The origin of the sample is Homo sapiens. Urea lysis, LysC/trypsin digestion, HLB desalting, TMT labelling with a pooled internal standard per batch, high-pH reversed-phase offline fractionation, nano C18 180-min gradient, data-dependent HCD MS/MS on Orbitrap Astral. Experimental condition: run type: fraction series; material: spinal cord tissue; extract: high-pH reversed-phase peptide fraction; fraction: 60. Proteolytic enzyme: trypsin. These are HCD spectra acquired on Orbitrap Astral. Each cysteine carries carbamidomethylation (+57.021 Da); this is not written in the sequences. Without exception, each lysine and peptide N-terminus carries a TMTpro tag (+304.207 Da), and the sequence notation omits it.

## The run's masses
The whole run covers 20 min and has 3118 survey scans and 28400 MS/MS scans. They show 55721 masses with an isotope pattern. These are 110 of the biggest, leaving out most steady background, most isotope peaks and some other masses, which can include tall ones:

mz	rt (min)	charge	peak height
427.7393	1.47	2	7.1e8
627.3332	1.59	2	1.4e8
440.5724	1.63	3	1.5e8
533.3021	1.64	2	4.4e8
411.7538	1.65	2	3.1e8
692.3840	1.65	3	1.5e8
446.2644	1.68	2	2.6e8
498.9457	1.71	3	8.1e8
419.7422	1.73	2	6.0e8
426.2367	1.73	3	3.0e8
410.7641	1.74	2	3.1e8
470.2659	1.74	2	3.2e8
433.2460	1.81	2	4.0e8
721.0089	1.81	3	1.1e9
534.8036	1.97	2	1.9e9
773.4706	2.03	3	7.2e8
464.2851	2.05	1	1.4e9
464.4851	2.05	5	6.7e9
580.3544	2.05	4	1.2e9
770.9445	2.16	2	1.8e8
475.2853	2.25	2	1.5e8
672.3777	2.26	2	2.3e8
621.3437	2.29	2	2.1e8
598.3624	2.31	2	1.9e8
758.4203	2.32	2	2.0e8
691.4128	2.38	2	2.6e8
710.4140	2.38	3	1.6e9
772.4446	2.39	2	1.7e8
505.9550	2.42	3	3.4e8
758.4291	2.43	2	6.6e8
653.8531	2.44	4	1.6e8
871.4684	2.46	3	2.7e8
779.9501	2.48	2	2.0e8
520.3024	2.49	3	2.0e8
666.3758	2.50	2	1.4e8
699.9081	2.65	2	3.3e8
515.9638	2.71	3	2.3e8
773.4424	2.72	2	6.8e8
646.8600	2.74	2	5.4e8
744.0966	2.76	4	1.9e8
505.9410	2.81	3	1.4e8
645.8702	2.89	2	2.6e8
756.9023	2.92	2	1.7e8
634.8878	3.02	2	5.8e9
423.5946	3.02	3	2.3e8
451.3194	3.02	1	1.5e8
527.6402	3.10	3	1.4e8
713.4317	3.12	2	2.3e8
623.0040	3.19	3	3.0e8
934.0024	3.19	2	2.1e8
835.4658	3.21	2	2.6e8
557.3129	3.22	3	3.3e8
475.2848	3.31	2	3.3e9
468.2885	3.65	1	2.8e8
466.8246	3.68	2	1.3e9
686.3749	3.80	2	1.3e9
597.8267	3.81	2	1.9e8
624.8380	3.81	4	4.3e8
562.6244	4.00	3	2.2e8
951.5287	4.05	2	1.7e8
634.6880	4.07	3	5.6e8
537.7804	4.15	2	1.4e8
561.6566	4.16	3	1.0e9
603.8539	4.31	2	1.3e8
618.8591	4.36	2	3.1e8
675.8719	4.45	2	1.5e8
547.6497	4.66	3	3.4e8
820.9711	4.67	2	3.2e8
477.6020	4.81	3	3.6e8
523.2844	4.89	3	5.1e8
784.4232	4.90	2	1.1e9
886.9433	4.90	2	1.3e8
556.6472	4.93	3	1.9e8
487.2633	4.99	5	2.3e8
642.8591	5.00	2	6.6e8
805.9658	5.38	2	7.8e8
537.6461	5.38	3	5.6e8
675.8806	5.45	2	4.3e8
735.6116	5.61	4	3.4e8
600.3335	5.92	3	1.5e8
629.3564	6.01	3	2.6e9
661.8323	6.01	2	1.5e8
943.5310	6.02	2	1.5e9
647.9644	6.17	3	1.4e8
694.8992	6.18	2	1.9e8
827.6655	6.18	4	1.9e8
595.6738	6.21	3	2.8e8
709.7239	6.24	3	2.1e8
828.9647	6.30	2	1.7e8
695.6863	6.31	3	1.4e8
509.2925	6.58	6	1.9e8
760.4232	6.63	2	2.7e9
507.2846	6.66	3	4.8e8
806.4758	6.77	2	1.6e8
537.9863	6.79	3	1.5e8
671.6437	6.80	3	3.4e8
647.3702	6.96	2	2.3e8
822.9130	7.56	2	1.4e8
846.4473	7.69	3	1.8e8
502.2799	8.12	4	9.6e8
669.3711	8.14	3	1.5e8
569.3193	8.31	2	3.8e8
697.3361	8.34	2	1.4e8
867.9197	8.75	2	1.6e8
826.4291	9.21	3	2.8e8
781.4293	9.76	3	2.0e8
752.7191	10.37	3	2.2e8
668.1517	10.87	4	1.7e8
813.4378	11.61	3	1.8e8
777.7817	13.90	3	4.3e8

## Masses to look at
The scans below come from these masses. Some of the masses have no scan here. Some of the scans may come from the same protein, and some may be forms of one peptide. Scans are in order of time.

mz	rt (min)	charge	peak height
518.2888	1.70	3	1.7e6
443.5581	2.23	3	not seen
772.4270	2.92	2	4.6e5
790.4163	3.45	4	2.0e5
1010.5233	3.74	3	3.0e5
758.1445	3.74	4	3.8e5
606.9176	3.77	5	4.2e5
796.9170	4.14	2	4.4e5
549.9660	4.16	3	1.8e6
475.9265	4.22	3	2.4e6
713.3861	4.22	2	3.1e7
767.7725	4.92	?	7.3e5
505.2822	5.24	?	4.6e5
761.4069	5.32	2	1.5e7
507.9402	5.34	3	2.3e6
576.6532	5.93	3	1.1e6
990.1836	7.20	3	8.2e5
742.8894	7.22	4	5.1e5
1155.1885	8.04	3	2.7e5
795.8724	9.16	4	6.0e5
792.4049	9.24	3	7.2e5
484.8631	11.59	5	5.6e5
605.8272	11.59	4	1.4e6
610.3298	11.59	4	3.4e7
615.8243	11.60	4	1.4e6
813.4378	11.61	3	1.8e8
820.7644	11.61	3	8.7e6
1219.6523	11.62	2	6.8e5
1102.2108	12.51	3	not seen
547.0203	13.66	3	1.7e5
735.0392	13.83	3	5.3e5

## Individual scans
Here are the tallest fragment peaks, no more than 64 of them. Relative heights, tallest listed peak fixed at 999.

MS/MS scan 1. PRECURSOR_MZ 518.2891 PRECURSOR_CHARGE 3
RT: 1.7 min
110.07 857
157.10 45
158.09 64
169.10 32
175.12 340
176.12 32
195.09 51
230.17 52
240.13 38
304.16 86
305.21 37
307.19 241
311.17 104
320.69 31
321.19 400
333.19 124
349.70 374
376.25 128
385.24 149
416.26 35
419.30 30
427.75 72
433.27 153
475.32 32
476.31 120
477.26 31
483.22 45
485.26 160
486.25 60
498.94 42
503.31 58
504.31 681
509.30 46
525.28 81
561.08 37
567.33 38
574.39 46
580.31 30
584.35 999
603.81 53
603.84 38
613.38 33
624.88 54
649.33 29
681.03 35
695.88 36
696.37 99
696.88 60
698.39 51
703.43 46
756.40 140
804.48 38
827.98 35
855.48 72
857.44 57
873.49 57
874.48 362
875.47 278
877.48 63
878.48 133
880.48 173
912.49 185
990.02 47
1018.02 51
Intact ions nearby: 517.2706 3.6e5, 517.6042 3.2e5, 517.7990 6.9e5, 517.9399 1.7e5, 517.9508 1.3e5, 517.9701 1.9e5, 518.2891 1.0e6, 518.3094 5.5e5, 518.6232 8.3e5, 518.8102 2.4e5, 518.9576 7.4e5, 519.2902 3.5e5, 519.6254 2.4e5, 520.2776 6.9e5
Best hit: AGAHGVGDPAAAVR (prob. 99%)
Protein: CAP-Gly domain-containing linker protein 3 (CLIP3, Q96DZ5)
Ions assigned:
* 584.35 = y6
* 110.07 = immonium H
* 504.31 = b3
* 321.19 = b4++
* 349.70 = b5++
* 175.12 = y1
* 912.49 = y10
* 485.26 = b8++
* 433.27 = b2
* 756.40 = y8
* 376.25 = b1
* 476.31 = a3
* 311.17 = internal PAAA
* 525.28 = y11++
* 427.75 = b7++
* 855.48 = y9
* 158.09 = y1-NH3
* 195.09 = internal HG
* 698.39 = b5
* 157.10 = internal GV
* 240.13 = internal PAA
* 567.33 = y6-NH3
* 305.21 = tag ion
* 416.26 = y4
* 176.12 = y1 iso1
* 169.10 = internal PA
* 580.31 = y13-H2O++

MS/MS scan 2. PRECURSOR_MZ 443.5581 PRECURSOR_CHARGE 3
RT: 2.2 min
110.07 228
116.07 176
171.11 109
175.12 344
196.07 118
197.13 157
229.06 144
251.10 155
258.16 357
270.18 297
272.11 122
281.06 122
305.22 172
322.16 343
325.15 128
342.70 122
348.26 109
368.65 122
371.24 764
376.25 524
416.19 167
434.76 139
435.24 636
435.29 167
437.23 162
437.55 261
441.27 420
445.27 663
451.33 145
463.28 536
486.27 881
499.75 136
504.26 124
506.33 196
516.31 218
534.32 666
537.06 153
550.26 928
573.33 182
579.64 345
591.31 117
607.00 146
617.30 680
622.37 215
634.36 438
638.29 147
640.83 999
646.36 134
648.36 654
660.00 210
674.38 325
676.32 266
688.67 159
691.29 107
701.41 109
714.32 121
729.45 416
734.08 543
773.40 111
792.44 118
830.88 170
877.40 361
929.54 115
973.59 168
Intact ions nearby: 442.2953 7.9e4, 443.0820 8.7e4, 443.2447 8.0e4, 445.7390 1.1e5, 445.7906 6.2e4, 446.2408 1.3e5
Best hit: ASANMDLM[Oxidation]R (prob. 99%)
Protein: Cytosol aminopeptidase (LAP3, P28838)
Ions assigned:
* 550.26 = y4
* 486.27 = y4-CH4SO
* 371.24 = y3-CH4SO
* 617.30 = y5-CH4SO
* 534.32 = b3
* 445.27 = b2-H2O
* 648.36 = b4
* 435.24 = y3
* 463.28 = b2
* 376.25 = b1
* 877.40 = b6-NH3
* 258.16 = y2-CH4SO
* 175.12 = y1
* 322.16 = y2
* 437.55 = precursor-H2O+++
* 516.31 = b3-H2O
* 506.33 = a3
* 435.29 = a2

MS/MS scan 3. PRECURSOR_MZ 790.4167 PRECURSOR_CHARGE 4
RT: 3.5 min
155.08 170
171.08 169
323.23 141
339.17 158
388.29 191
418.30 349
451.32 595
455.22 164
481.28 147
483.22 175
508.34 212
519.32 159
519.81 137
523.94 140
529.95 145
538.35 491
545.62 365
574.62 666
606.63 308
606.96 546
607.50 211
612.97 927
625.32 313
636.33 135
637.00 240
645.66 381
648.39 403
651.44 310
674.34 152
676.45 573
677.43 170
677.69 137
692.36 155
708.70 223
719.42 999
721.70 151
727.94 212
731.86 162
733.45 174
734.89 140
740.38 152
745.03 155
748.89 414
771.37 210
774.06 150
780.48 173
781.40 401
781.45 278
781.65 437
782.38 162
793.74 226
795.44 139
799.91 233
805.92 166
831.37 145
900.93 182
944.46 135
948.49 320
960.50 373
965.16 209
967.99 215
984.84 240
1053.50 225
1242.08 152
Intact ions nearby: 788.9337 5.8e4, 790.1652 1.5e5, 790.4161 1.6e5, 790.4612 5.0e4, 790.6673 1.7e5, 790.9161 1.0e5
Best hit: KANDESNEHSDVIDSQELSK at M+1 (prob. 90%)
Protein: Osteopontin (SPP1, P10451)
Ions assigned:
* 451.32 = y1
* 538.35 = y2
* 748.89 = b8++
* 645.66 = b12+++
* 651.44 = y3
* 967.99 = b12++
* 780.48 = y4
* 519.32 = b4++
* 740.38 = b8-NH3++
* 721.70 = b14+++
* 944.46 = y14-NH3++

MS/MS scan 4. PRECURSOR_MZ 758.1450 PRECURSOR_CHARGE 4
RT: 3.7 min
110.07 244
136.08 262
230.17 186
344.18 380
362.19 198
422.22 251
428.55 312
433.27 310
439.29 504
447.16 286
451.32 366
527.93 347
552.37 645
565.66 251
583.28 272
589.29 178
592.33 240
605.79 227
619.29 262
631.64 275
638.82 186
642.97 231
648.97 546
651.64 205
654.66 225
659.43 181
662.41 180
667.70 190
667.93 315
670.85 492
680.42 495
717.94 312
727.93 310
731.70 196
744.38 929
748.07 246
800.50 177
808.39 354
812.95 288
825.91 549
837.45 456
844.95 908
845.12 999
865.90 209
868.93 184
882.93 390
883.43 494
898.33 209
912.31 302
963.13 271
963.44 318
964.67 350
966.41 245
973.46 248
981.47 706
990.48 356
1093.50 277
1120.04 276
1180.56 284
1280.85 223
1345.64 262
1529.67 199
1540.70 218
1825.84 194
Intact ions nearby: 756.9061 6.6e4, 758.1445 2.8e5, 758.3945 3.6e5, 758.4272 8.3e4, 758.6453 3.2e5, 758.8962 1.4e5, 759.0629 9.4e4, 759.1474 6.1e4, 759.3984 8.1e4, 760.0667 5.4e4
Best hit: QLQHDREEFYNQSQELQTK (prob. 99%)
Protein: Hamartin (TSC1, Q92574)
Ions assigned:
* 744.38 = b9++
* 981.47 = b13-H2O++
* 552.37 = y2
* 825.91 = b10++
* 680.42 = y3
* 883.43 = b11++ iso1
* 670.85 = b8++
* 882.93 = b11++
* 451.32 = y1
* 990.48 = b13++
* 433.27 = b1
* 631.64 = b12+++
* 136.08 = immonium Y
* 110.07 = immonium H
* 662.41 = y3-H2O

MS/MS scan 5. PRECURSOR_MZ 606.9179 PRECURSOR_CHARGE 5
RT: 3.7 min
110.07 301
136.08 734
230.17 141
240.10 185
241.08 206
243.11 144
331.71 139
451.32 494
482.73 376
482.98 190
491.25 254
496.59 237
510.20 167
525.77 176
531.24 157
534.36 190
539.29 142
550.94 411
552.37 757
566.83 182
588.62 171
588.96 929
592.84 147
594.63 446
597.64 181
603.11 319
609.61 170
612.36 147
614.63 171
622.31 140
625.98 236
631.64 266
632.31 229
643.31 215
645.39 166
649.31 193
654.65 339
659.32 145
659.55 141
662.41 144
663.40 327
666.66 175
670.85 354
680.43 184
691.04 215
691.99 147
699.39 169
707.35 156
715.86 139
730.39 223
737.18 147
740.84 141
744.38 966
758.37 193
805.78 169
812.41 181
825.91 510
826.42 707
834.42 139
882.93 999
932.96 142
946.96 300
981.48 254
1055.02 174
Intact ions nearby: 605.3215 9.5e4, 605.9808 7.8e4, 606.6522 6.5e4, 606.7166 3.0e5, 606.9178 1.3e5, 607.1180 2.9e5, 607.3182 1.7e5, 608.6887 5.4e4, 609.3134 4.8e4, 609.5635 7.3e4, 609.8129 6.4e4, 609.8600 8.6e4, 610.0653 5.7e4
Best hit: QLQHDREEFYNQSQELQTK at M+1 (prob. 90%)
Protein: Hamartin (TSC1, Q92574)
Ions assigned:
* 882.93 = b11++
* 744.38 = b9++
* 588.96 = b11+++
* 552.37 = y2
* 136.08 = immonium Y
* 826.42 = b10++ iso1
* 825.91 = b10++
* 451.32 = y1
* 550.94 = b10+++
* 670.85 = b8++
* 663.40 = y3-NH3
* 603.11 = precursor-H2O^5
* 110.07 = immonium H
* 946.96 = b12++
* 631.64 = b12+++
* 981.48 = b13-H2O++
* 496.59 = b9+++
* 534.36 = y2-H2O
* 680.43 = y3
* 662.41 = y3-H2O
* 331.71 = y3-H2O++

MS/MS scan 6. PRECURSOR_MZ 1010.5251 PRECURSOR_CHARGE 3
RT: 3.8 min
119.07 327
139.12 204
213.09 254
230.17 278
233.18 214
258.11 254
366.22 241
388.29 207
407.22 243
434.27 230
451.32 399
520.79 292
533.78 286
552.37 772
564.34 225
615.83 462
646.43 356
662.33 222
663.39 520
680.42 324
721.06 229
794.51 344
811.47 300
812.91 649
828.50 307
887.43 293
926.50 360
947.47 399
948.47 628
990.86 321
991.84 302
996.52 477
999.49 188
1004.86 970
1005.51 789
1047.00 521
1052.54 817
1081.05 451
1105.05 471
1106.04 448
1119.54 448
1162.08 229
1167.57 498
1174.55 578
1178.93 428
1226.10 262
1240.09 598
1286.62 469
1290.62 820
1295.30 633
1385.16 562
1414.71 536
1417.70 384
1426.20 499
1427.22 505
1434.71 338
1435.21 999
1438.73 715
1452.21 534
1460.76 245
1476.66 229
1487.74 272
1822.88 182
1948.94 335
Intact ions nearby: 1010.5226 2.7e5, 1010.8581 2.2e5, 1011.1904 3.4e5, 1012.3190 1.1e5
The same neutral mass as scan 4, at another charge and at about the same time. Recurring here: scan 4's y1, y2 and y3.
Best hit: QLQHDREEFYNQSQELQTK (prob. 90%)
Protein: Hamartin (TSC1, Q92574)
Ions assigned:
* 1004.86 = precursor-NH3+++
* 1290.62 = y18-NH3++
* 1052.54 = y14++
* 552.37 = y2
* 663.39 = y3-NH3
* 451.32 = y1
* 926.50 = b5
* 646.43 = a3
* 680.42 = y3
* 811.47 = b4
* 1487.74 = b9
* 662.33 = b8-NH3++

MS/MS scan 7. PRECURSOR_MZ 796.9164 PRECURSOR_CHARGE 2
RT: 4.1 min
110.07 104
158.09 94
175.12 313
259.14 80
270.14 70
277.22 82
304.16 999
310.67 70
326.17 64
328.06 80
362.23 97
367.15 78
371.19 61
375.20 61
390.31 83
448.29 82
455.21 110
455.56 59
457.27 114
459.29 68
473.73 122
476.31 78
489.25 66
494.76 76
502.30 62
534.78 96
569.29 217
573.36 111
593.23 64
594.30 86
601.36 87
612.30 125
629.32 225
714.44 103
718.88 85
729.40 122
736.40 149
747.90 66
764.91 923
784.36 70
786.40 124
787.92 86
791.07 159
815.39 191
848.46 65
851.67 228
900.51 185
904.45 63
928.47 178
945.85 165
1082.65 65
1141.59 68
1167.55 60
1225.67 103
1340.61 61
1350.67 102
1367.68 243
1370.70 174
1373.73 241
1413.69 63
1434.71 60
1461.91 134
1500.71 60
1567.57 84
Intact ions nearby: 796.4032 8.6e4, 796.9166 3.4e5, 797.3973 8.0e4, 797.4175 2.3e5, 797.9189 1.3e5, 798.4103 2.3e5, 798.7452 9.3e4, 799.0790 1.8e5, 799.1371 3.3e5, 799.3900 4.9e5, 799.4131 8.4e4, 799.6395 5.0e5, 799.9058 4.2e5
Best hit: M[Oxidation]NVIGEPIDER (prob. 99%)
Protein: ATP synthase F(1) complex subunit beta, mitochondrial (ATP5F1B, P06576)
Ions assigned:
* 304.16 = y2
* 764.91 = precursor-CH4SO++
* 175.12 = y1
* 629.32 = y5
* 815.39 = y7
* 900.51 = b6-CH4SO
* 928.47 = y8
* 612.30 = y5-NH3
* 455.21 = internal EPID
* 1225.67 = b9-CH4SO
* 714.44 = b4-CH4SO
* 158.09 = y1-NH3
* 601.36 = b3-CH4SO
* 787.92 = precursor-H2O++
* 1141.59 = y10
* 326.17 = internal PID
* 502.30 = b2-CH4SO

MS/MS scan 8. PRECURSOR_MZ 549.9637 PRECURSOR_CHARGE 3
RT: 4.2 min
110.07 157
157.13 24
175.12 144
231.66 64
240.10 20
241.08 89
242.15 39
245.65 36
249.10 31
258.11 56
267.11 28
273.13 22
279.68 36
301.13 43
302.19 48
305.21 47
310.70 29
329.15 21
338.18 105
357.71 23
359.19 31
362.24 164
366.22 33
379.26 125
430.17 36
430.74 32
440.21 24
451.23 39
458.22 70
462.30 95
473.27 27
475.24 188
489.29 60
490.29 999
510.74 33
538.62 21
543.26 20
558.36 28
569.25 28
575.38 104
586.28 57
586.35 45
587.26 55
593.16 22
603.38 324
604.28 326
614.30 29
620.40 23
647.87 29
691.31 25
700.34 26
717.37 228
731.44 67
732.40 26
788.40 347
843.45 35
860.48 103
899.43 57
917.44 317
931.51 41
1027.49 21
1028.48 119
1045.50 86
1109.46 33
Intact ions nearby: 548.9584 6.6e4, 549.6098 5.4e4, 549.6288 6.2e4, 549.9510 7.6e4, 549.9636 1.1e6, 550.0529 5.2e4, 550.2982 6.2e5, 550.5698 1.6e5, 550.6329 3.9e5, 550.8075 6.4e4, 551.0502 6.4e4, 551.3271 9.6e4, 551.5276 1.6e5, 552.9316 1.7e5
Best hit: GQLQEAIEHYR (prob. 99%)
Protein: UDP-N-acetylglucosamine--peptide N-acetylglucosaminyltransferase 110 kDa subunit (OGT, O15294)
Ions assigned:
* 490.29 = b2
* 788.40 = y6
* 604.28 = y4
* 603.38 = b3
* 917.44 = y7
* 717.37 = y5
* 475.24 = y3
* 362.24 = b1
* 110.07 = immonium H
* 175.12 = y1
* 1028.48 = y8-NH3
* 338.18 = y2
* 575.38 = a3
* 860.48 = b5
* 462.30 = a2
* 1045.50 = y8
* 458.22 = y3-NH3
* 731.44 = b4
* 899.43 = y7-H2O
* 258.11 = internal QE
* 587.26 = y4-NH3
* 305.21 = tag ion
* 586.35 = b3-NH3
* 301.13 = internal HY
* 931.51 = b6
* 242.15 = internal QL
* 451.23 = internal AIEH
* 430.17 = internal EHY
* 843.45 = b5-NH3
* 359.19 = y5++
* 249.10 = internal EH-H2O
* 267.11 = internal EH
* 473.27 = b2-NH3
* 700.34 = y5-NH3
* 273.13 = internal HY-CO
* 1027.49 = y8-H2O
* 329.15 = internal QEA
* 543.26 = internal IEHY
* 240.10 = internal QE-H2O

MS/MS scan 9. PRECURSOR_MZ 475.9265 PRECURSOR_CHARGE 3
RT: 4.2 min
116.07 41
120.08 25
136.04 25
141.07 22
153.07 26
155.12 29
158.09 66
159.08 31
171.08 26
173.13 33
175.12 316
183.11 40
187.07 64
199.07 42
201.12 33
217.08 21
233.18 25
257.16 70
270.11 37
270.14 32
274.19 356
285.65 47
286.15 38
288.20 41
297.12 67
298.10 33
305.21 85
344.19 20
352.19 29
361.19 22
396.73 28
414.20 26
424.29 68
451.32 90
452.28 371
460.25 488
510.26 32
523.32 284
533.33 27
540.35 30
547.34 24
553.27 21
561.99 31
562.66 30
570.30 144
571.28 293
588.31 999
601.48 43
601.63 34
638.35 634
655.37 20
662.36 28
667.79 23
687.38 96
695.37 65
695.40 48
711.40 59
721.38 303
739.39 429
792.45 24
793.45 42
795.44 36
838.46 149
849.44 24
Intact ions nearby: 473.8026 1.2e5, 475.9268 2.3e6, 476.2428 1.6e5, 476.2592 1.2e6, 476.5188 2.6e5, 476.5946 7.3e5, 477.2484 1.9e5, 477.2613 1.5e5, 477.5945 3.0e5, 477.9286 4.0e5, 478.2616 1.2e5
Best hit: FADTVQGEVR (prob. 99%)
Protein: Ketimine reductase mu-crystallin (CRYM, Q14894)
Ions assigned:
* 588.31 = y5
* 638.35 = b3
* 460.25 = y4
* 739.39 = b4
* 452.28 = b1
* 274.19 = y2
* 175.12 = y1
* 721.38 = b4-H2O
* 571.28 = y5-NH3
* 523.32 = b2
* 838.46 = b5
* 570.30 = y5-H2O
* 687.38 = y6
* 305.21 = tag ion
* 257.16 = y2-NH3
* 424.29 = a1
* 158.09 = y1-NH3
* 187.07 = internal AD
* 711.40 = a4
* 285.65 = y5-H2O++
* 183.11 = internal TV-H2O
* 286.15 = y5-NH3++
* 173.13 = internal TV-CO
* 201.12 = internal TV
* 159.08 = internal AD-CO
* 414.20 = internal VQGE
* 120.08 = immonium F
* 344.19 = y6++

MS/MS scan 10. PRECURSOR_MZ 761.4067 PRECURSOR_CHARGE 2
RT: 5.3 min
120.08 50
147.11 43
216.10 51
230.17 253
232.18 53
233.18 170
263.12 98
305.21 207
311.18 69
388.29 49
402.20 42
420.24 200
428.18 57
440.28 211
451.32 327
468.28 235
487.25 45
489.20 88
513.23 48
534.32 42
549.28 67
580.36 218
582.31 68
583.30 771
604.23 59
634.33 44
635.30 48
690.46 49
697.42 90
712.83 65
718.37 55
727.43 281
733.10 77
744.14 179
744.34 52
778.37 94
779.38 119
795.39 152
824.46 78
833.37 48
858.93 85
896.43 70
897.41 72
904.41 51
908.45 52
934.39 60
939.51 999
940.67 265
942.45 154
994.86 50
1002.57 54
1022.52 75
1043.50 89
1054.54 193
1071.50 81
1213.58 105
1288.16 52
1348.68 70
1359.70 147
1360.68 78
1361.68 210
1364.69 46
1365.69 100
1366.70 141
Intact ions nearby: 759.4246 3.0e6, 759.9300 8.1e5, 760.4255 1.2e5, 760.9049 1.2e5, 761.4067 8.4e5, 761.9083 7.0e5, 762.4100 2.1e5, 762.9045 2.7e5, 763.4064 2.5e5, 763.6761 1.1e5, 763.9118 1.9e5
Best hit: YDPDFEK (prob. 95%)
Protein: Glutathione S-transferase Mu 5 (GSTM5, P46439) (or a close relative)
Ions assigned:
* 939.51 = y5
* 583.30 = b2
* 451.32 = y1
* 727.43 = y3
* 468.28 = b1
* 580.36 = y2
* 440.28 = a1
* 305.21 = tag ion
* 1054.54 = y6
* 942.45 = b5
* 795.39 = b4
* 1043.50 = a6
* 489.20 = internal PDFE
* 1071.50 = b6
* 824.46 = y4-H2O
* 120.08 = immonium F

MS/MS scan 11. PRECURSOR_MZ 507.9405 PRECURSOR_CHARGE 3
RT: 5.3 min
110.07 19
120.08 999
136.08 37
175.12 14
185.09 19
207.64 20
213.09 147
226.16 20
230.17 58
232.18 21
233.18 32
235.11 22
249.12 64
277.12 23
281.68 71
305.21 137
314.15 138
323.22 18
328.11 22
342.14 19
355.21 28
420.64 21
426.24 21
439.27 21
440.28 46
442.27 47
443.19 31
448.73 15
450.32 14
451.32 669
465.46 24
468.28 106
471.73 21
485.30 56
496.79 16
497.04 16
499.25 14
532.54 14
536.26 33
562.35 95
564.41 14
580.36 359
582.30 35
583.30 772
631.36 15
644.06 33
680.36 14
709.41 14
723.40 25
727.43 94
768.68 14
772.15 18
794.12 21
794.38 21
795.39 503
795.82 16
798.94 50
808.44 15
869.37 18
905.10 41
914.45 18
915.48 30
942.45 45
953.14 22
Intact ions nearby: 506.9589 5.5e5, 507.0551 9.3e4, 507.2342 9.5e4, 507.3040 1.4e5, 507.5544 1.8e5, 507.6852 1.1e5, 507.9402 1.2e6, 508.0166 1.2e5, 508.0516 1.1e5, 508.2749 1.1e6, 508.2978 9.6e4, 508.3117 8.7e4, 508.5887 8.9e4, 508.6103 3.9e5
The same neutral mass as scan 10, in a different charge state and at about the same time. Recurring here: that scan's b1, b2, b4, b5, y1, y2 and y3.
Best hit: YDPDFEK (prob. 98%)
Protein: Glutathione S-transferase Mu 5 (GSTM5, P46439) (or a close relative)
Ions assigned:
* 120.08 = immonium F
* 583.30 = b2
* 451.32 = y1
* 795.39 = b4
* 580.36 = y2
* 213.09 = internal DP
* 305.21 = tag ion
* 468.28 = b1
* 562.35 = y2-H2O
* 727.43 = y3
* 281.68 = y2-H2O++
* 249.12 = internal FE-CO
* 440.28 = a1
* 942.45 = b5
* 136.08 = immonium Y
* 355.21 = y3-H2O++
* 277.12 = internal FE
* 328.11 = internal DPD
* 226.16 = y1++
* 185.09 = internal DP-CO
* 680.36 = b3

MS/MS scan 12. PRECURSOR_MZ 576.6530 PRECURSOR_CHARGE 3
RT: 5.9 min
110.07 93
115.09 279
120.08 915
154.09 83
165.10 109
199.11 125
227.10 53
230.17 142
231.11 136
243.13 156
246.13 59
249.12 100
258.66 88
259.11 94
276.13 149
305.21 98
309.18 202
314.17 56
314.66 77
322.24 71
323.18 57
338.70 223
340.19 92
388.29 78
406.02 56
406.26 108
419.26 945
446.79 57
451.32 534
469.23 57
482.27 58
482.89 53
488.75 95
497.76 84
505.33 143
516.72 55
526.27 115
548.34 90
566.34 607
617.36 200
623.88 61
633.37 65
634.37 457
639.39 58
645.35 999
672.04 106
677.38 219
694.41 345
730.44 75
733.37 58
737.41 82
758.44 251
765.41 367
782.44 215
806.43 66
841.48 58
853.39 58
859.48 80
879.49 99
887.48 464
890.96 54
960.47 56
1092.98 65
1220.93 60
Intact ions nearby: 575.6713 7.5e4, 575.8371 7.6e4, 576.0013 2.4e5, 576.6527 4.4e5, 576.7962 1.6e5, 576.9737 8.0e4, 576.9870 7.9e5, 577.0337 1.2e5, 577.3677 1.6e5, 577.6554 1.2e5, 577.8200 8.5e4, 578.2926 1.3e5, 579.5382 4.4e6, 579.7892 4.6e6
Best hit: NPELEFQDK (prob. 99%)
Protein: Phosphorylase b kinase regulatory subunit beta (PHKB, Q93100)
Ions assigned:
* 645.35 = b3
* 419.26 = b1
* 120.08 = immonium F
* 566.34 = y2
* 451.32 = y1
* 887.48 = b5
* 694.41 = y3
* 758.44 = b4
* 338.70 = y3-H2O++
* 677.38 = y3-NH3
* 617.36 = a3
* 243.13 = internal EL
* 276.13 = internal FQ
* 199.11 = internal PE-CO
* 305.21 = tag ion
* 340.19 = internal PEL
* 548.34 = y2-H2O
* 859.48 = a5
* 730.44 = a4
* 841.48 = y4
* 469.23 = internal PELE
* 227.10 = internal PE

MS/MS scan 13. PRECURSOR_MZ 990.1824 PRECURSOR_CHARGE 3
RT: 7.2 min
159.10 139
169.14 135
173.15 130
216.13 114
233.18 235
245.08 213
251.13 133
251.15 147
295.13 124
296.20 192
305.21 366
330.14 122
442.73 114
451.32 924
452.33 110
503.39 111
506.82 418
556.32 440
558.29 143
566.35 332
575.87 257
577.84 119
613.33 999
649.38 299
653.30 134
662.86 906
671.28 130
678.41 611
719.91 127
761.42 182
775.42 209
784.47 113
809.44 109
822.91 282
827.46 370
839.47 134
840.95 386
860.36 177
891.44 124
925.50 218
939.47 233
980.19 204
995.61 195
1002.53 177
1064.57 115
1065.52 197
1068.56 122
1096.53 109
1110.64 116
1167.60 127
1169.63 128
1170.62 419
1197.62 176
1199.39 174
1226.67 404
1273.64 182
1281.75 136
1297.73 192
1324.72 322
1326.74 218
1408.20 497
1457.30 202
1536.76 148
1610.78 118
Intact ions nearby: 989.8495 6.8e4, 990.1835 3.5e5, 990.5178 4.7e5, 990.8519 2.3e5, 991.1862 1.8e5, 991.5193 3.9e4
Best hit: EKEDDVPQFTSAGENFDK (prob. 90%)
Protein: Cytosol aminopeptidase (LAP3, P28838)
Ions assigned:
* 613.33 = b5++
* 451.32 = y1
* 662.86 = b6++
* 827.46 = y4
* 305.21 = tag ion
* 566.35 = y2
* 1324.72 = b6
* 822.91 = y12++
* 939.47 = y5-NH3
* 775.42 = b8++
* 995.61 = b3
* 1110.64 = b4
* 809.44 = y4-H2O

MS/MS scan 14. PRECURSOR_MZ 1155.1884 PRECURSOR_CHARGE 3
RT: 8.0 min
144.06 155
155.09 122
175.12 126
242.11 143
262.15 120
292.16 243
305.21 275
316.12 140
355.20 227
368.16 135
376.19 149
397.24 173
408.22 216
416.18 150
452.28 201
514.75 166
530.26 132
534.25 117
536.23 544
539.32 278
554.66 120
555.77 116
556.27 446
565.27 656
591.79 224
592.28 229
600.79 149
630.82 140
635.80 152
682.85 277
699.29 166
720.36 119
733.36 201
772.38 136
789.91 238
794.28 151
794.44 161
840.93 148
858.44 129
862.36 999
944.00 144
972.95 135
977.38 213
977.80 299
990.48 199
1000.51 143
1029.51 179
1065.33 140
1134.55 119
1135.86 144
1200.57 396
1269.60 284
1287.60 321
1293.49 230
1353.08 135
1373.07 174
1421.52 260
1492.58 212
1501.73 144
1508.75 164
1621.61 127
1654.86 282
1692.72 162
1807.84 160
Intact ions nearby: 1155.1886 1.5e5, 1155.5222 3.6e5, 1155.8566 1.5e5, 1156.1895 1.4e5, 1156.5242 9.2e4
Best hit: FSGSSSGNTASLTITGAQAEDEADYYCNSR (prob. 90%)
Protein: Immunoglobulin lambda variable 3-19 (IGLV3-19, P01714)
Ions assigned:
* 862.36 = y6
* 536.23 = y4
* 1200.57 = b10
* 1287.60 = b11
* 1269.60 = b11-H2O
* 539.32 = b2
* 305.21 = tag ion
* 1421.52 = y11
* 977.38 = y7
* 1492.58 = y12
* 452.28 = b1
* 699.29 = y5
* 376.19 = y3
* 1501.73 = b13
* 175.12 = y1
* 262.15 = y2

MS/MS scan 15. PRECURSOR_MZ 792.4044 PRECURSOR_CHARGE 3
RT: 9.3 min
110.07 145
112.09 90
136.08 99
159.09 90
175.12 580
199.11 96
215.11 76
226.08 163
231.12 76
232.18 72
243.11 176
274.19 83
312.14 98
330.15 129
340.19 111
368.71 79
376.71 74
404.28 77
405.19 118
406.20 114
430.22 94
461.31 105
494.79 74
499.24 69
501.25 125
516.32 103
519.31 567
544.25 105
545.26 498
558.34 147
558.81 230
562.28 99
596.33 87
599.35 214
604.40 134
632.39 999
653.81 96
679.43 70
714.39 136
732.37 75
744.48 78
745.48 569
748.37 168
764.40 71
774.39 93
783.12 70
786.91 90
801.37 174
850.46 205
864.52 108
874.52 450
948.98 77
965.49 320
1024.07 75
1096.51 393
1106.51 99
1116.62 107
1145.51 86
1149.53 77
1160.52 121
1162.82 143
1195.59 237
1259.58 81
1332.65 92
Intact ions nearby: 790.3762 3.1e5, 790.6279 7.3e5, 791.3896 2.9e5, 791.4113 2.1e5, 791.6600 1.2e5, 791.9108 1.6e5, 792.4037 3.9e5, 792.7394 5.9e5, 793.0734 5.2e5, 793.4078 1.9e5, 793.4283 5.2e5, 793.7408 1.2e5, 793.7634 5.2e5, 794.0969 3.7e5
Best hit: VDILENQVMDNHM[Oxidation]ELVR (prob. 65%); alternatively VDILENQVM[Oxidation]DNHMELVR (prob. 30%)
Localization is not certain.
Protein: Glutathione S-transferase Mu 5 (GSTM5, P46439)
Ions assigned (best match):
* 632.39 = b3
* 175.12 = y1
* 745.48 = b4
* 519.31 = b2
* 874.52 = b5
* 1096.51 = y9-CH4SO
* 965.49 = y8-CH4SO
* 1195.59 = y10-CH4SO
* 599.35 = y5-CH4SO
* 850.46 = y7-CH4SO
* 110.07 = immonium H
* 604.40 = a3
* 1160.52 = y9
* 1116.62 = b7
* 516.32 = y4
* 112.09 = immonium R-NH3
* 274.19 = y2
* 1259.58 = y10
* 404.28 = b1

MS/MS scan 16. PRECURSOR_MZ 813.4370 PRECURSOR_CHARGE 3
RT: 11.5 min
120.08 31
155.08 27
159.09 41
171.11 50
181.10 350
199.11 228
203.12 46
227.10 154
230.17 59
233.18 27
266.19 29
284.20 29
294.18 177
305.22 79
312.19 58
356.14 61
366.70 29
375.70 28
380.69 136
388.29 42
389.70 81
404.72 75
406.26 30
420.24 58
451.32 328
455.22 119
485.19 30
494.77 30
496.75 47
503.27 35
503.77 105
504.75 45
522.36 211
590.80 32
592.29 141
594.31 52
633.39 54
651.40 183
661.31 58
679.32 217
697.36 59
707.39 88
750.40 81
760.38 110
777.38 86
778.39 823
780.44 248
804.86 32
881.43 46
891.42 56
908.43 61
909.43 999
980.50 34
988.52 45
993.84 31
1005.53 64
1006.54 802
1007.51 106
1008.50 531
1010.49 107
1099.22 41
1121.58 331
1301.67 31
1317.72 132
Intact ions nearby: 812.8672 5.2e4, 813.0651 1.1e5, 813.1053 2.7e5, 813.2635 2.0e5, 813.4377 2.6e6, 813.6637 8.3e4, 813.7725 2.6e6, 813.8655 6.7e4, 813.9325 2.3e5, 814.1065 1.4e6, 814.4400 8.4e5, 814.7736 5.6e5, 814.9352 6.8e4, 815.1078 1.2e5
Best hit: DGDSVMVLPTIPEEEAK (prob. 99%)
Protein: Peroxiredoxin-6 (PRDX6, P30041)
Ions assigned:
* 909.43 = b6
* 778.39 = b5
* 1006.54 = y6
* 1008.50 = b7
* 181.10 = internal PT-H2O
* 1121.58 = b8
* 451.32 = y1
* 780.44 = y4
* 199.11 = internal PT
* 679.32 = b4
* 522.36 = y2
* 651.40 = y3
* 294.18 = internal LPT-H2O
* 227.10 = internal PE
* 592.29 = b3
* 1317.72 = y9
* 760.38 = b5-H2O
* 503.77 = y6++
* 707.39 = y10-NH3++
* 750.40 = a5
* 305.22 = tag ion
* 356.14 = internal PEE
* 420.24 = b1
* 661.31 = b4-H2O
* 312.19 = internal LPT
* 891.42 = b6-H2O
* 633.39 = y3-H2O
* 171.11 = internal PT-CO
* 881.43 = a6
* 988.52 = y6-H2O
* 980.50 = a7
* 1301.67 = b10-H2O
* 485.19 = internal PEEE
* 494.77 = y6-H2O++

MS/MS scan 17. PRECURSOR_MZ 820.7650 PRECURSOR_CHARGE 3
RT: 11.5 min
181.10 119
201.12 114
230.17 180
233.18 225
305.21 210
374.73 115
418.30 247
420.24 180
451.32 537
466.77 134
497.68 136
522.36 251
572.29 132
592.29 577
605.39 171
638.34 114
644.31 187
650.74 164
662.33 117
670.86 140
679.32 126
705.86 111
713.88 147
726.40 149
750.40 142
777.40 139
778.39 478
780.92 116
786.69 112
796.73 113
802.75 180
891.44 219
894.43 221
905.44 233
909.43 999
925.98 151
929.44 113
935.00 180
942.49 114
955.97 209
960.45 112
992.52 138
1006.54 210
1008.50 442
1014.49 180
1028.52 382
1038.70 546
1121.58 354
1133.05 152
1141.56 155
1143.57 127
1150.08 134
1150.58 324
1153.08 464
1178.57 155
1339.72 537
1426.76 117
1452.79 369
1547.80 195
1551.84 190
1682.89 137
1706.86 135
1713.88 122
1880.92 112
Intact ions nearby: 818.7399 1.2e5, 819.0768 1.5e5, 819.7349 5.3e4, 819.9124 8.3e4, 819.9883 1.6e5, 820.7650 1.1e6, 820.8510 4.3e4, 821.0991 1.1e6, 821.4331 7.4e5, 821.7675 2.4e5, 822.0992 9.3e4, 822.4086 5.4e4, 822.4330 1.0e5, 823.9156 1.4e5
Relative to scan 16, the neutral mass is about 21.98 Da heavier. The peaks in common include scan 16's b3, b4, b5, b6, b7, b8, y1 and y2. Moved by the same mass: scan 16's y6 to 1028.52, y9 to 1339.72.
Best hit: DGDSVMVLPTIPEEEAK + a sodium ion in place of a proton (+21.982 Da) (site open) (prob. 90%)
Protein: Peroxiredoxin-6 (PRDX6, P30041)
Ions assigned:
* 909.43 = b6
* 592.29 = b3
* 1339.72 = y9
* 451.32 = y1
* 778.39 = b5
* 1008.50 = b7
* 1028.52 = y6
* 1452.79 = y10
* 1121.58 = b8
* 522.36 = y2
* 305.21 = tag ion
* 1551.84 = y11
* 420.24 = b1
* 935.00 = y14++
* 925.98 = y14-H2O++
* 992.52 = y15++
* 1682.89 = y12
* 679.32 = b4

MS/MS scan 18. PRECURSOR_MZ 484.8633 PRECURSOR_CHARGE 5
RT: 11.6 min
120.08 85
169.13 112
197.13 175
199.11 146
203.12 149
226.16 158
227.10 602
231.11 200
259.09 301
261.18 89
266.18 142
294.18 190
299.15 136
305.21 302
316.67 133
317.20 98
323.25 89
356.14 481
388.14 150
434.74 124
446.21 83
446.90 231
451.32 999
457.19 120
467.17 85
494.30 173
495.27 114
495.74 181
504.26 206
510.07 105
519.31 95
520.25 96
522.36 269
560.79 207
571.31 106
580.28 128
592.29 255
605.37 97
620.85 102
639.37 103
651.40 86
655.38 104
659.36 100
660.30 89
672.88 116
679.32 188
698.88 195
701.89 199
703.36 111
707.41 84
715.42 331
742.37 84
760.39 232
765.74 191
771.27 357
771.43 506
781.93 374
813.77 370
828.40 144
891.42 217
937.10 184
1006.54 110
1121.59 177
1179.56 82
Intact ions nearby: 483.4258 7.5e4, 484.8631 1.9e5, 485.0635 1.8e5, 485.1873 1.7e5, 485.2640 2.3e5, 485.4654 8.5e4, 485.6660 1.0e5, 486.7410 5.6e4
Compared with scan 16, this peptide measures about 18.01 Da lighter. Shared peaks include scan 16's b3, y1, y2, y3 and y6. Moved by the same mass: scan 16's b5 to 760.39, b6 to 891.42.
Best hit: DGDS[Dehydrated]VMVLPTIPEEEAK (prob. 60%)
Protein: Peroxiredoxin-6 (PRDX6, P30041), if the peptide is right
Ions assigned:
* 451.32 = y1
* 356.14 = internal PEE
* 305.21 = tag ion
* 522.36 = y2
* 592.29 = b3
* 760.39 = b5
* 891.42 = b6
* 226.16 = y1++
* 388.14 = internal EEE
* 1006.54 = y6
* 659.36 = y9++
* 317.20 = y3-H2O++
* 651.40 = y3
* 742.37 = b5-H2O

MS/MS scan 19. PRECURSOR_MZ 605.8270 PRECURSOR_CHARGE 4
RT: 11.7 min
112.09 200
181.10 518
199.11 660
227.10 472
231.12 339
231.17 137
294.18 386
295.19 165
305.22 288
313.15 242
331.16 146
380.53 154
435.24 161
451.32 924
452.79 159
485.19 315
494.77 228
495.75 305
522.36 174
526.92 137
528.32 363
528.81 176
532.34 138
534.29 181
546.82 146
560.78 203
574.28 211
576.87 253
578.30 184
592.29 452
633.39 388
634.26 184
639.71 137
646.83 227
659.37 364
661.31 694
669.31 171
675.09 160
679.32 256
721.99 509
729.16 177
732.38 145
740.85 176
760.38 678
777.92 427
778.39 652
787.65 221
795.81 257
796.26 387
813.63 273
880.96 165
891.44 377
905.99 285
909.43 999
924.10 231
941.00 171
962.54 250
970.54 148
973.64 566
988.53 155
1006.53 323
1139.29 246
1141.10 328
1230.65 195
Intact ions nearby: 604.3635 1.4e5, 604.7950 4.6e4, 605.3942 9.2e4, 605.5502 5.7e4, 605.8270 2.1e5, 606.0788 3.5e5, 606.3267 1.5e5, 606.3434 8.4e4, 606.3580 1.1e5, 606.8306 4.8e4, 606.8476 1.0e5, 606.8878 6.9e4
Best hit: not identified

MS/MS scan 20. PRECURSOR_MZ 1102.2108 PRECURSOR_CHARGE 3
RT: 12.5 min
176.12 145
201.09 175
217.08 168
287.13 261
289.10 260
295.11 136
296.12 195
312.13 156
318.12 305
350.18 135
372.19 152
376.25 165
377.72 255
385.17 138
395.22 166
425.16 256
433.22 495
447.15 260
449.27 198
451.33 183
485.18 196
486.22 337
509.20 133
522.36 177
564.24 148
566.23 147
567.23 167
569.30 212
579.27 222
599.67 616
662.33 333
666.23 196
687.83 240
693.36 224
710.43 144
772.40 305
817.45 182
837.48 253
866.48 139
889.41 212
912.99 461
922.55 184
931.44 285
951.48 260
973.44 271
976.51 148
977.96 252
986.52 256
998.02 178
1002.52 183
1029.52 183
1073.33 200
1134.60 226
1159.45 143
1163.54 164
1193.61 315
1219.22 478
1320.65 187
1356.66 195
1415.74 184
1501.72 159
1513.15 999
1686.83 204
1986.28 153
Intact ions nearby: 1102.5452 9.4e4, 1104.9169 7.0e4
Best hit: AVDFQEAQSYADDNSLLFM[Oxidation]ETSAK (prob. 90%)
Protein: Ras-related protein Rab-5A (RAB5A, P20339)
Ions assigned:
* 1193.61 = b8
* 772.40 = y11-NH3++
* 986.52 = y6
* 451.33 = y1
* 522.36 = y2
* 376.25 = b1
* 976.51 = b6-H2O
* 710.43 = y4

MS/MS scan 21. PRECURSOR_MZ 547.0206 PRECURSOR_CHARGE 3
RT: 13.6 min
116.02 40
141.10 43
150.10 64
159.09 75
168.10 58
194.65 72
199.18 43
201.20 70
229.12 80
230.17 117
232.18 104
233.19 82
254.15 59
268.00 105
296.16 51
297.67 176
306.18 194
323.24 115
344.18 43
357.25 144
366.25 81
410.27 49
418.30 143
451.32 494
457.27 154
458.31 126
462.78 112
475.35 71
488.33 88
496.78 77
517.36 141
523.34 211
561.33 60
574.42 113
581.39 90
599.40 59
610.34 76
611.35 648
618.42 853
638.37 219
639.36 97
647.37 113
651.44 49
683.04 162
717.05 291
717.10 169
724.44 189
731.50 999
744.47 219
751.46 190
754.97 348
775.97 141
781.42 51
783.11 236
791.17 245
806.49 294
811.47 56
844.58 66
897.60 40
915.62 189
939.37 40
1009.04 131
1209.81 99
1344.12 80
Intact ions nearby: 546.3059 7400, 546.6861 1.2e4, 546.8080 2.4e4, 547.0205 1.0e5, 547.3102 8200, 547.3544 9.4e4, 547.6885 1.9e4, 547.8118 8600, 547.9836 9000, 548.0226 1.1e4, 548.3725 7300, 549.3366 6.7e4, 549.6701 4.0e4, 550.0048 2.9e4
Best hit: LVTLLALCK (prob. 99%)
Protein: Multimerin-2 (MMRN2, Q9H8L6)
Ions assigned:
* 731.50 = b4
* 618.42 = b3
* 611.35 = y2
* 451.32 = y1
* 306.18 = y2++
* 915.62 = b6
* 724.44 = y3
* 297.67 = y2-NH3++
* 418.30 = b1
* 517.36 = b2
* 844.58 = b5
* 897.60 = b6-H2O

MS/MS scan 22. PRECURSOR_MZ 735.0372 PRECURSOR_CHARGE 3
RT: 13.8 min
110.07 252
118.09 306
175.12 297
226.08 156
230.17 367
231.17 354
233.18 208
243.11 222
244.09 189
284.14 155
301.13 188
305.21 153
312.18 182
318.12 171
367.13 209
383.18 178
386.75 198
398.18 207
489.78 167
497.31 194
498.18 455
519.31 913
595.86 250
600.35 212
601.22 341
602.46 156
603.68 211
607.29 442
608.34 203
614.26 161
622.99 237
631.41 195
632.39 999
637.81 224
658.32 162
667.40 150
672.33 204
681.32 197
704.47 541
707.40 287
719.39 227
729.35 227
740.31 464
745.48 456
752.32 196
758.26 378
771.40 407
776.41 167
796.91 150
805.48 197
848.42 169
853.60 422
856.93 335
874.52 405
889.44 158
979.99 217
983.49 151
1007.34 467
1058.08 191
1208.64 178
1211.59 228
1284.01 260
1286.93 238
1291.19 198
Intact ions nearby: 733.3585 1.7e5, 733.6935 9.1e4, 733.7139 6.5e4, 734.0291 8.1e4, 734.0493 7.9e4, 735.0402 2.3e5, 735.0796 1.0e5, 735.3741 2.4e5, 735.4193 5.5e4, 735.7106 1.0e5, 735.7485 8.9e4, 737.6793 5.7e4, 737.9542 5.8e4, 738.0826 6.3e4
Best hit: VDILENQVMDNHMELV (prob. 65%)
Protein: Glutathione S-transferase Mu 5 (GSTM5, P46439), if the peptide is right
Ions assigned:
* 632.39 = b3
* 519.31 = b2
* 745.48 = b4
* 498.18 = internal MDNH
* 874.52 = b5
* 231.17 = y2
* 856.93 = b12++
* 118.09 = y1
* 110.07 = immonium H
* 729.35 = precursor-NH3+++
* 367.13 = internal DNH
* 848.42 = b12-NH3++
* 305.21 = tag ion

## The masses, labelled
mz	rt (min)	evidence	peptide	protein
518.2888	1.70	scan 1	AGAHGVGDPAAAVR	CLIP3
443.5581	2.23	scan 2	ASANMDLM[Oxidation]R	LAP3
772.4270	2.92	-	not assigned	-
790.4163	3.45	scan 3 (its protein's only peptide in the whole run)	KANDESNEHSDVIDSQELSK at M+1	SPP1 (rests on one peptide)
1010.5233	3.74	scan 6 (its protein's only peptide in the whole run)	QLQHDREEFYNQSQELQTK	TSC1 (rests on one peptide)
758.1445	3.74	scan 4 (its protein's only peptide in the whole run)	QLQHDREEFYNQSQELQTK	TSC1 (rests on one peptide)
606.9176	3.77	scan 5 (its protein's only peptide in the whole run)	QLQHDREEFYNQSQELQTK at M+1	TSC1 (rests on one peptide)
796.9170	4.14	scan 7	M[Oxidation]NVIGEPIDER	ATP5F1B
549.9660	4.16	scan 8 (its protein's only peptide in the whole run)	GQLQEAIEHYR	OGT (rests on one peptide)
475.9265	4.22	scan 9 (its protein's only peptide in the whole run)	FADTVQGEVR	CRYM (rests on one peptide)
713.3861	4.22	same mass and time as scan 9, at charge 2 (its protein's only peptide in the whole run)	FADTVQGEVR	CRYM (rests on one peptide)
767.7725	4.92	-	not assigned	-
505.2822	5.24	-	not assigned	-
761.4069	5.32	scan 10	YDPDFEK	GSTM5 (or a close relative)
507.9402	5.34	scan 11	YDPDFEK	GSTM5 (or a close relative)
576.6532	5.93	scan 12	NPELEFQDK	PHKB
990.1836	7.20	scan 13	EKEDDVPQFTSAGENFDK	LAP3
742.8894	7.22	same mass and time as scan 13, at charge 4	EKEDDVPQFTSAGENFDK	LAP3
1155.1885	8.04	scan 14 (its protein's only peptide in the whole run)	FSGSSSGNTASLTITGAQAEDEADYYCNSR	IGLV3-19 (rests on one peptide)
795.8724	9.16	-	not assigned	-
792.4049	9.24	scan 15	VDILENQVMDNHM[Oxidation]ELVR (site uncertain)	GSTM5
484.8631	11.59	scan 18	DGDS[Dehydrated]VMVLPTIPEEEAK (uncertain)	PRDX6, if the peptide is right
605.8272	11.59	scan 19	not assigned	-
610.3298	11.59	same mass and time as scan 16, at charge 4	DGDSVMVLPTIPEEEAK	PRDX6
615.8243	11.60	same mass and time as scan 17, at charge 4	DGDSVMVLPTIPEEEAK and a sodium ion in place of a proton (+21.982 Da), position not fixed by the fragments	PRDX6
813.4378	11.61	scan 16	DGDSVMVLPTIPEEEAK	PRDX6
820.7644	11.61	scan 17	DGDSVMVLPTIPEEEAK with a sodium ion in place of a proton (+21.982 Da) (unlocalised)	PRDX6
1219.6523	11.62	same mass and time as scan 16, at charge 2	DGDSVMVLPTIPEEEAK	PRDX6
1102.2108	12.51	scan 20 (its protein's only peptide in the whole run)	AVDFQEAQSYADDNSLLFM[Oxidation]ETSAK	RAB5A (rests on one peptide)
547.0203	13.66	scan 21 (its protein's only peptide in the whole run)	LVTLLALCK	MMRN2 (rests on one peptide)
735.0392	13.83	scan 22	VDILENQVMDNHMELV (uncertain)	GSTM5, if the peptide is right

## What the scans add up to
- Scans 2 and 13: 2 peptides of Cytosol aminopeptidase (LAP3, P28838). These scans cover residues 44-61 and 295-303 of its 519 residues.
- Scans 10, 11 and 15: 2 peptides of Glutathione S-transferase Mu 5 (GSTM5, P46439). These scans cover residues 97-113 and 116-122 of its 218 residues. 1 of the peptides could also come from a close relative. Scan 22 may belong here too.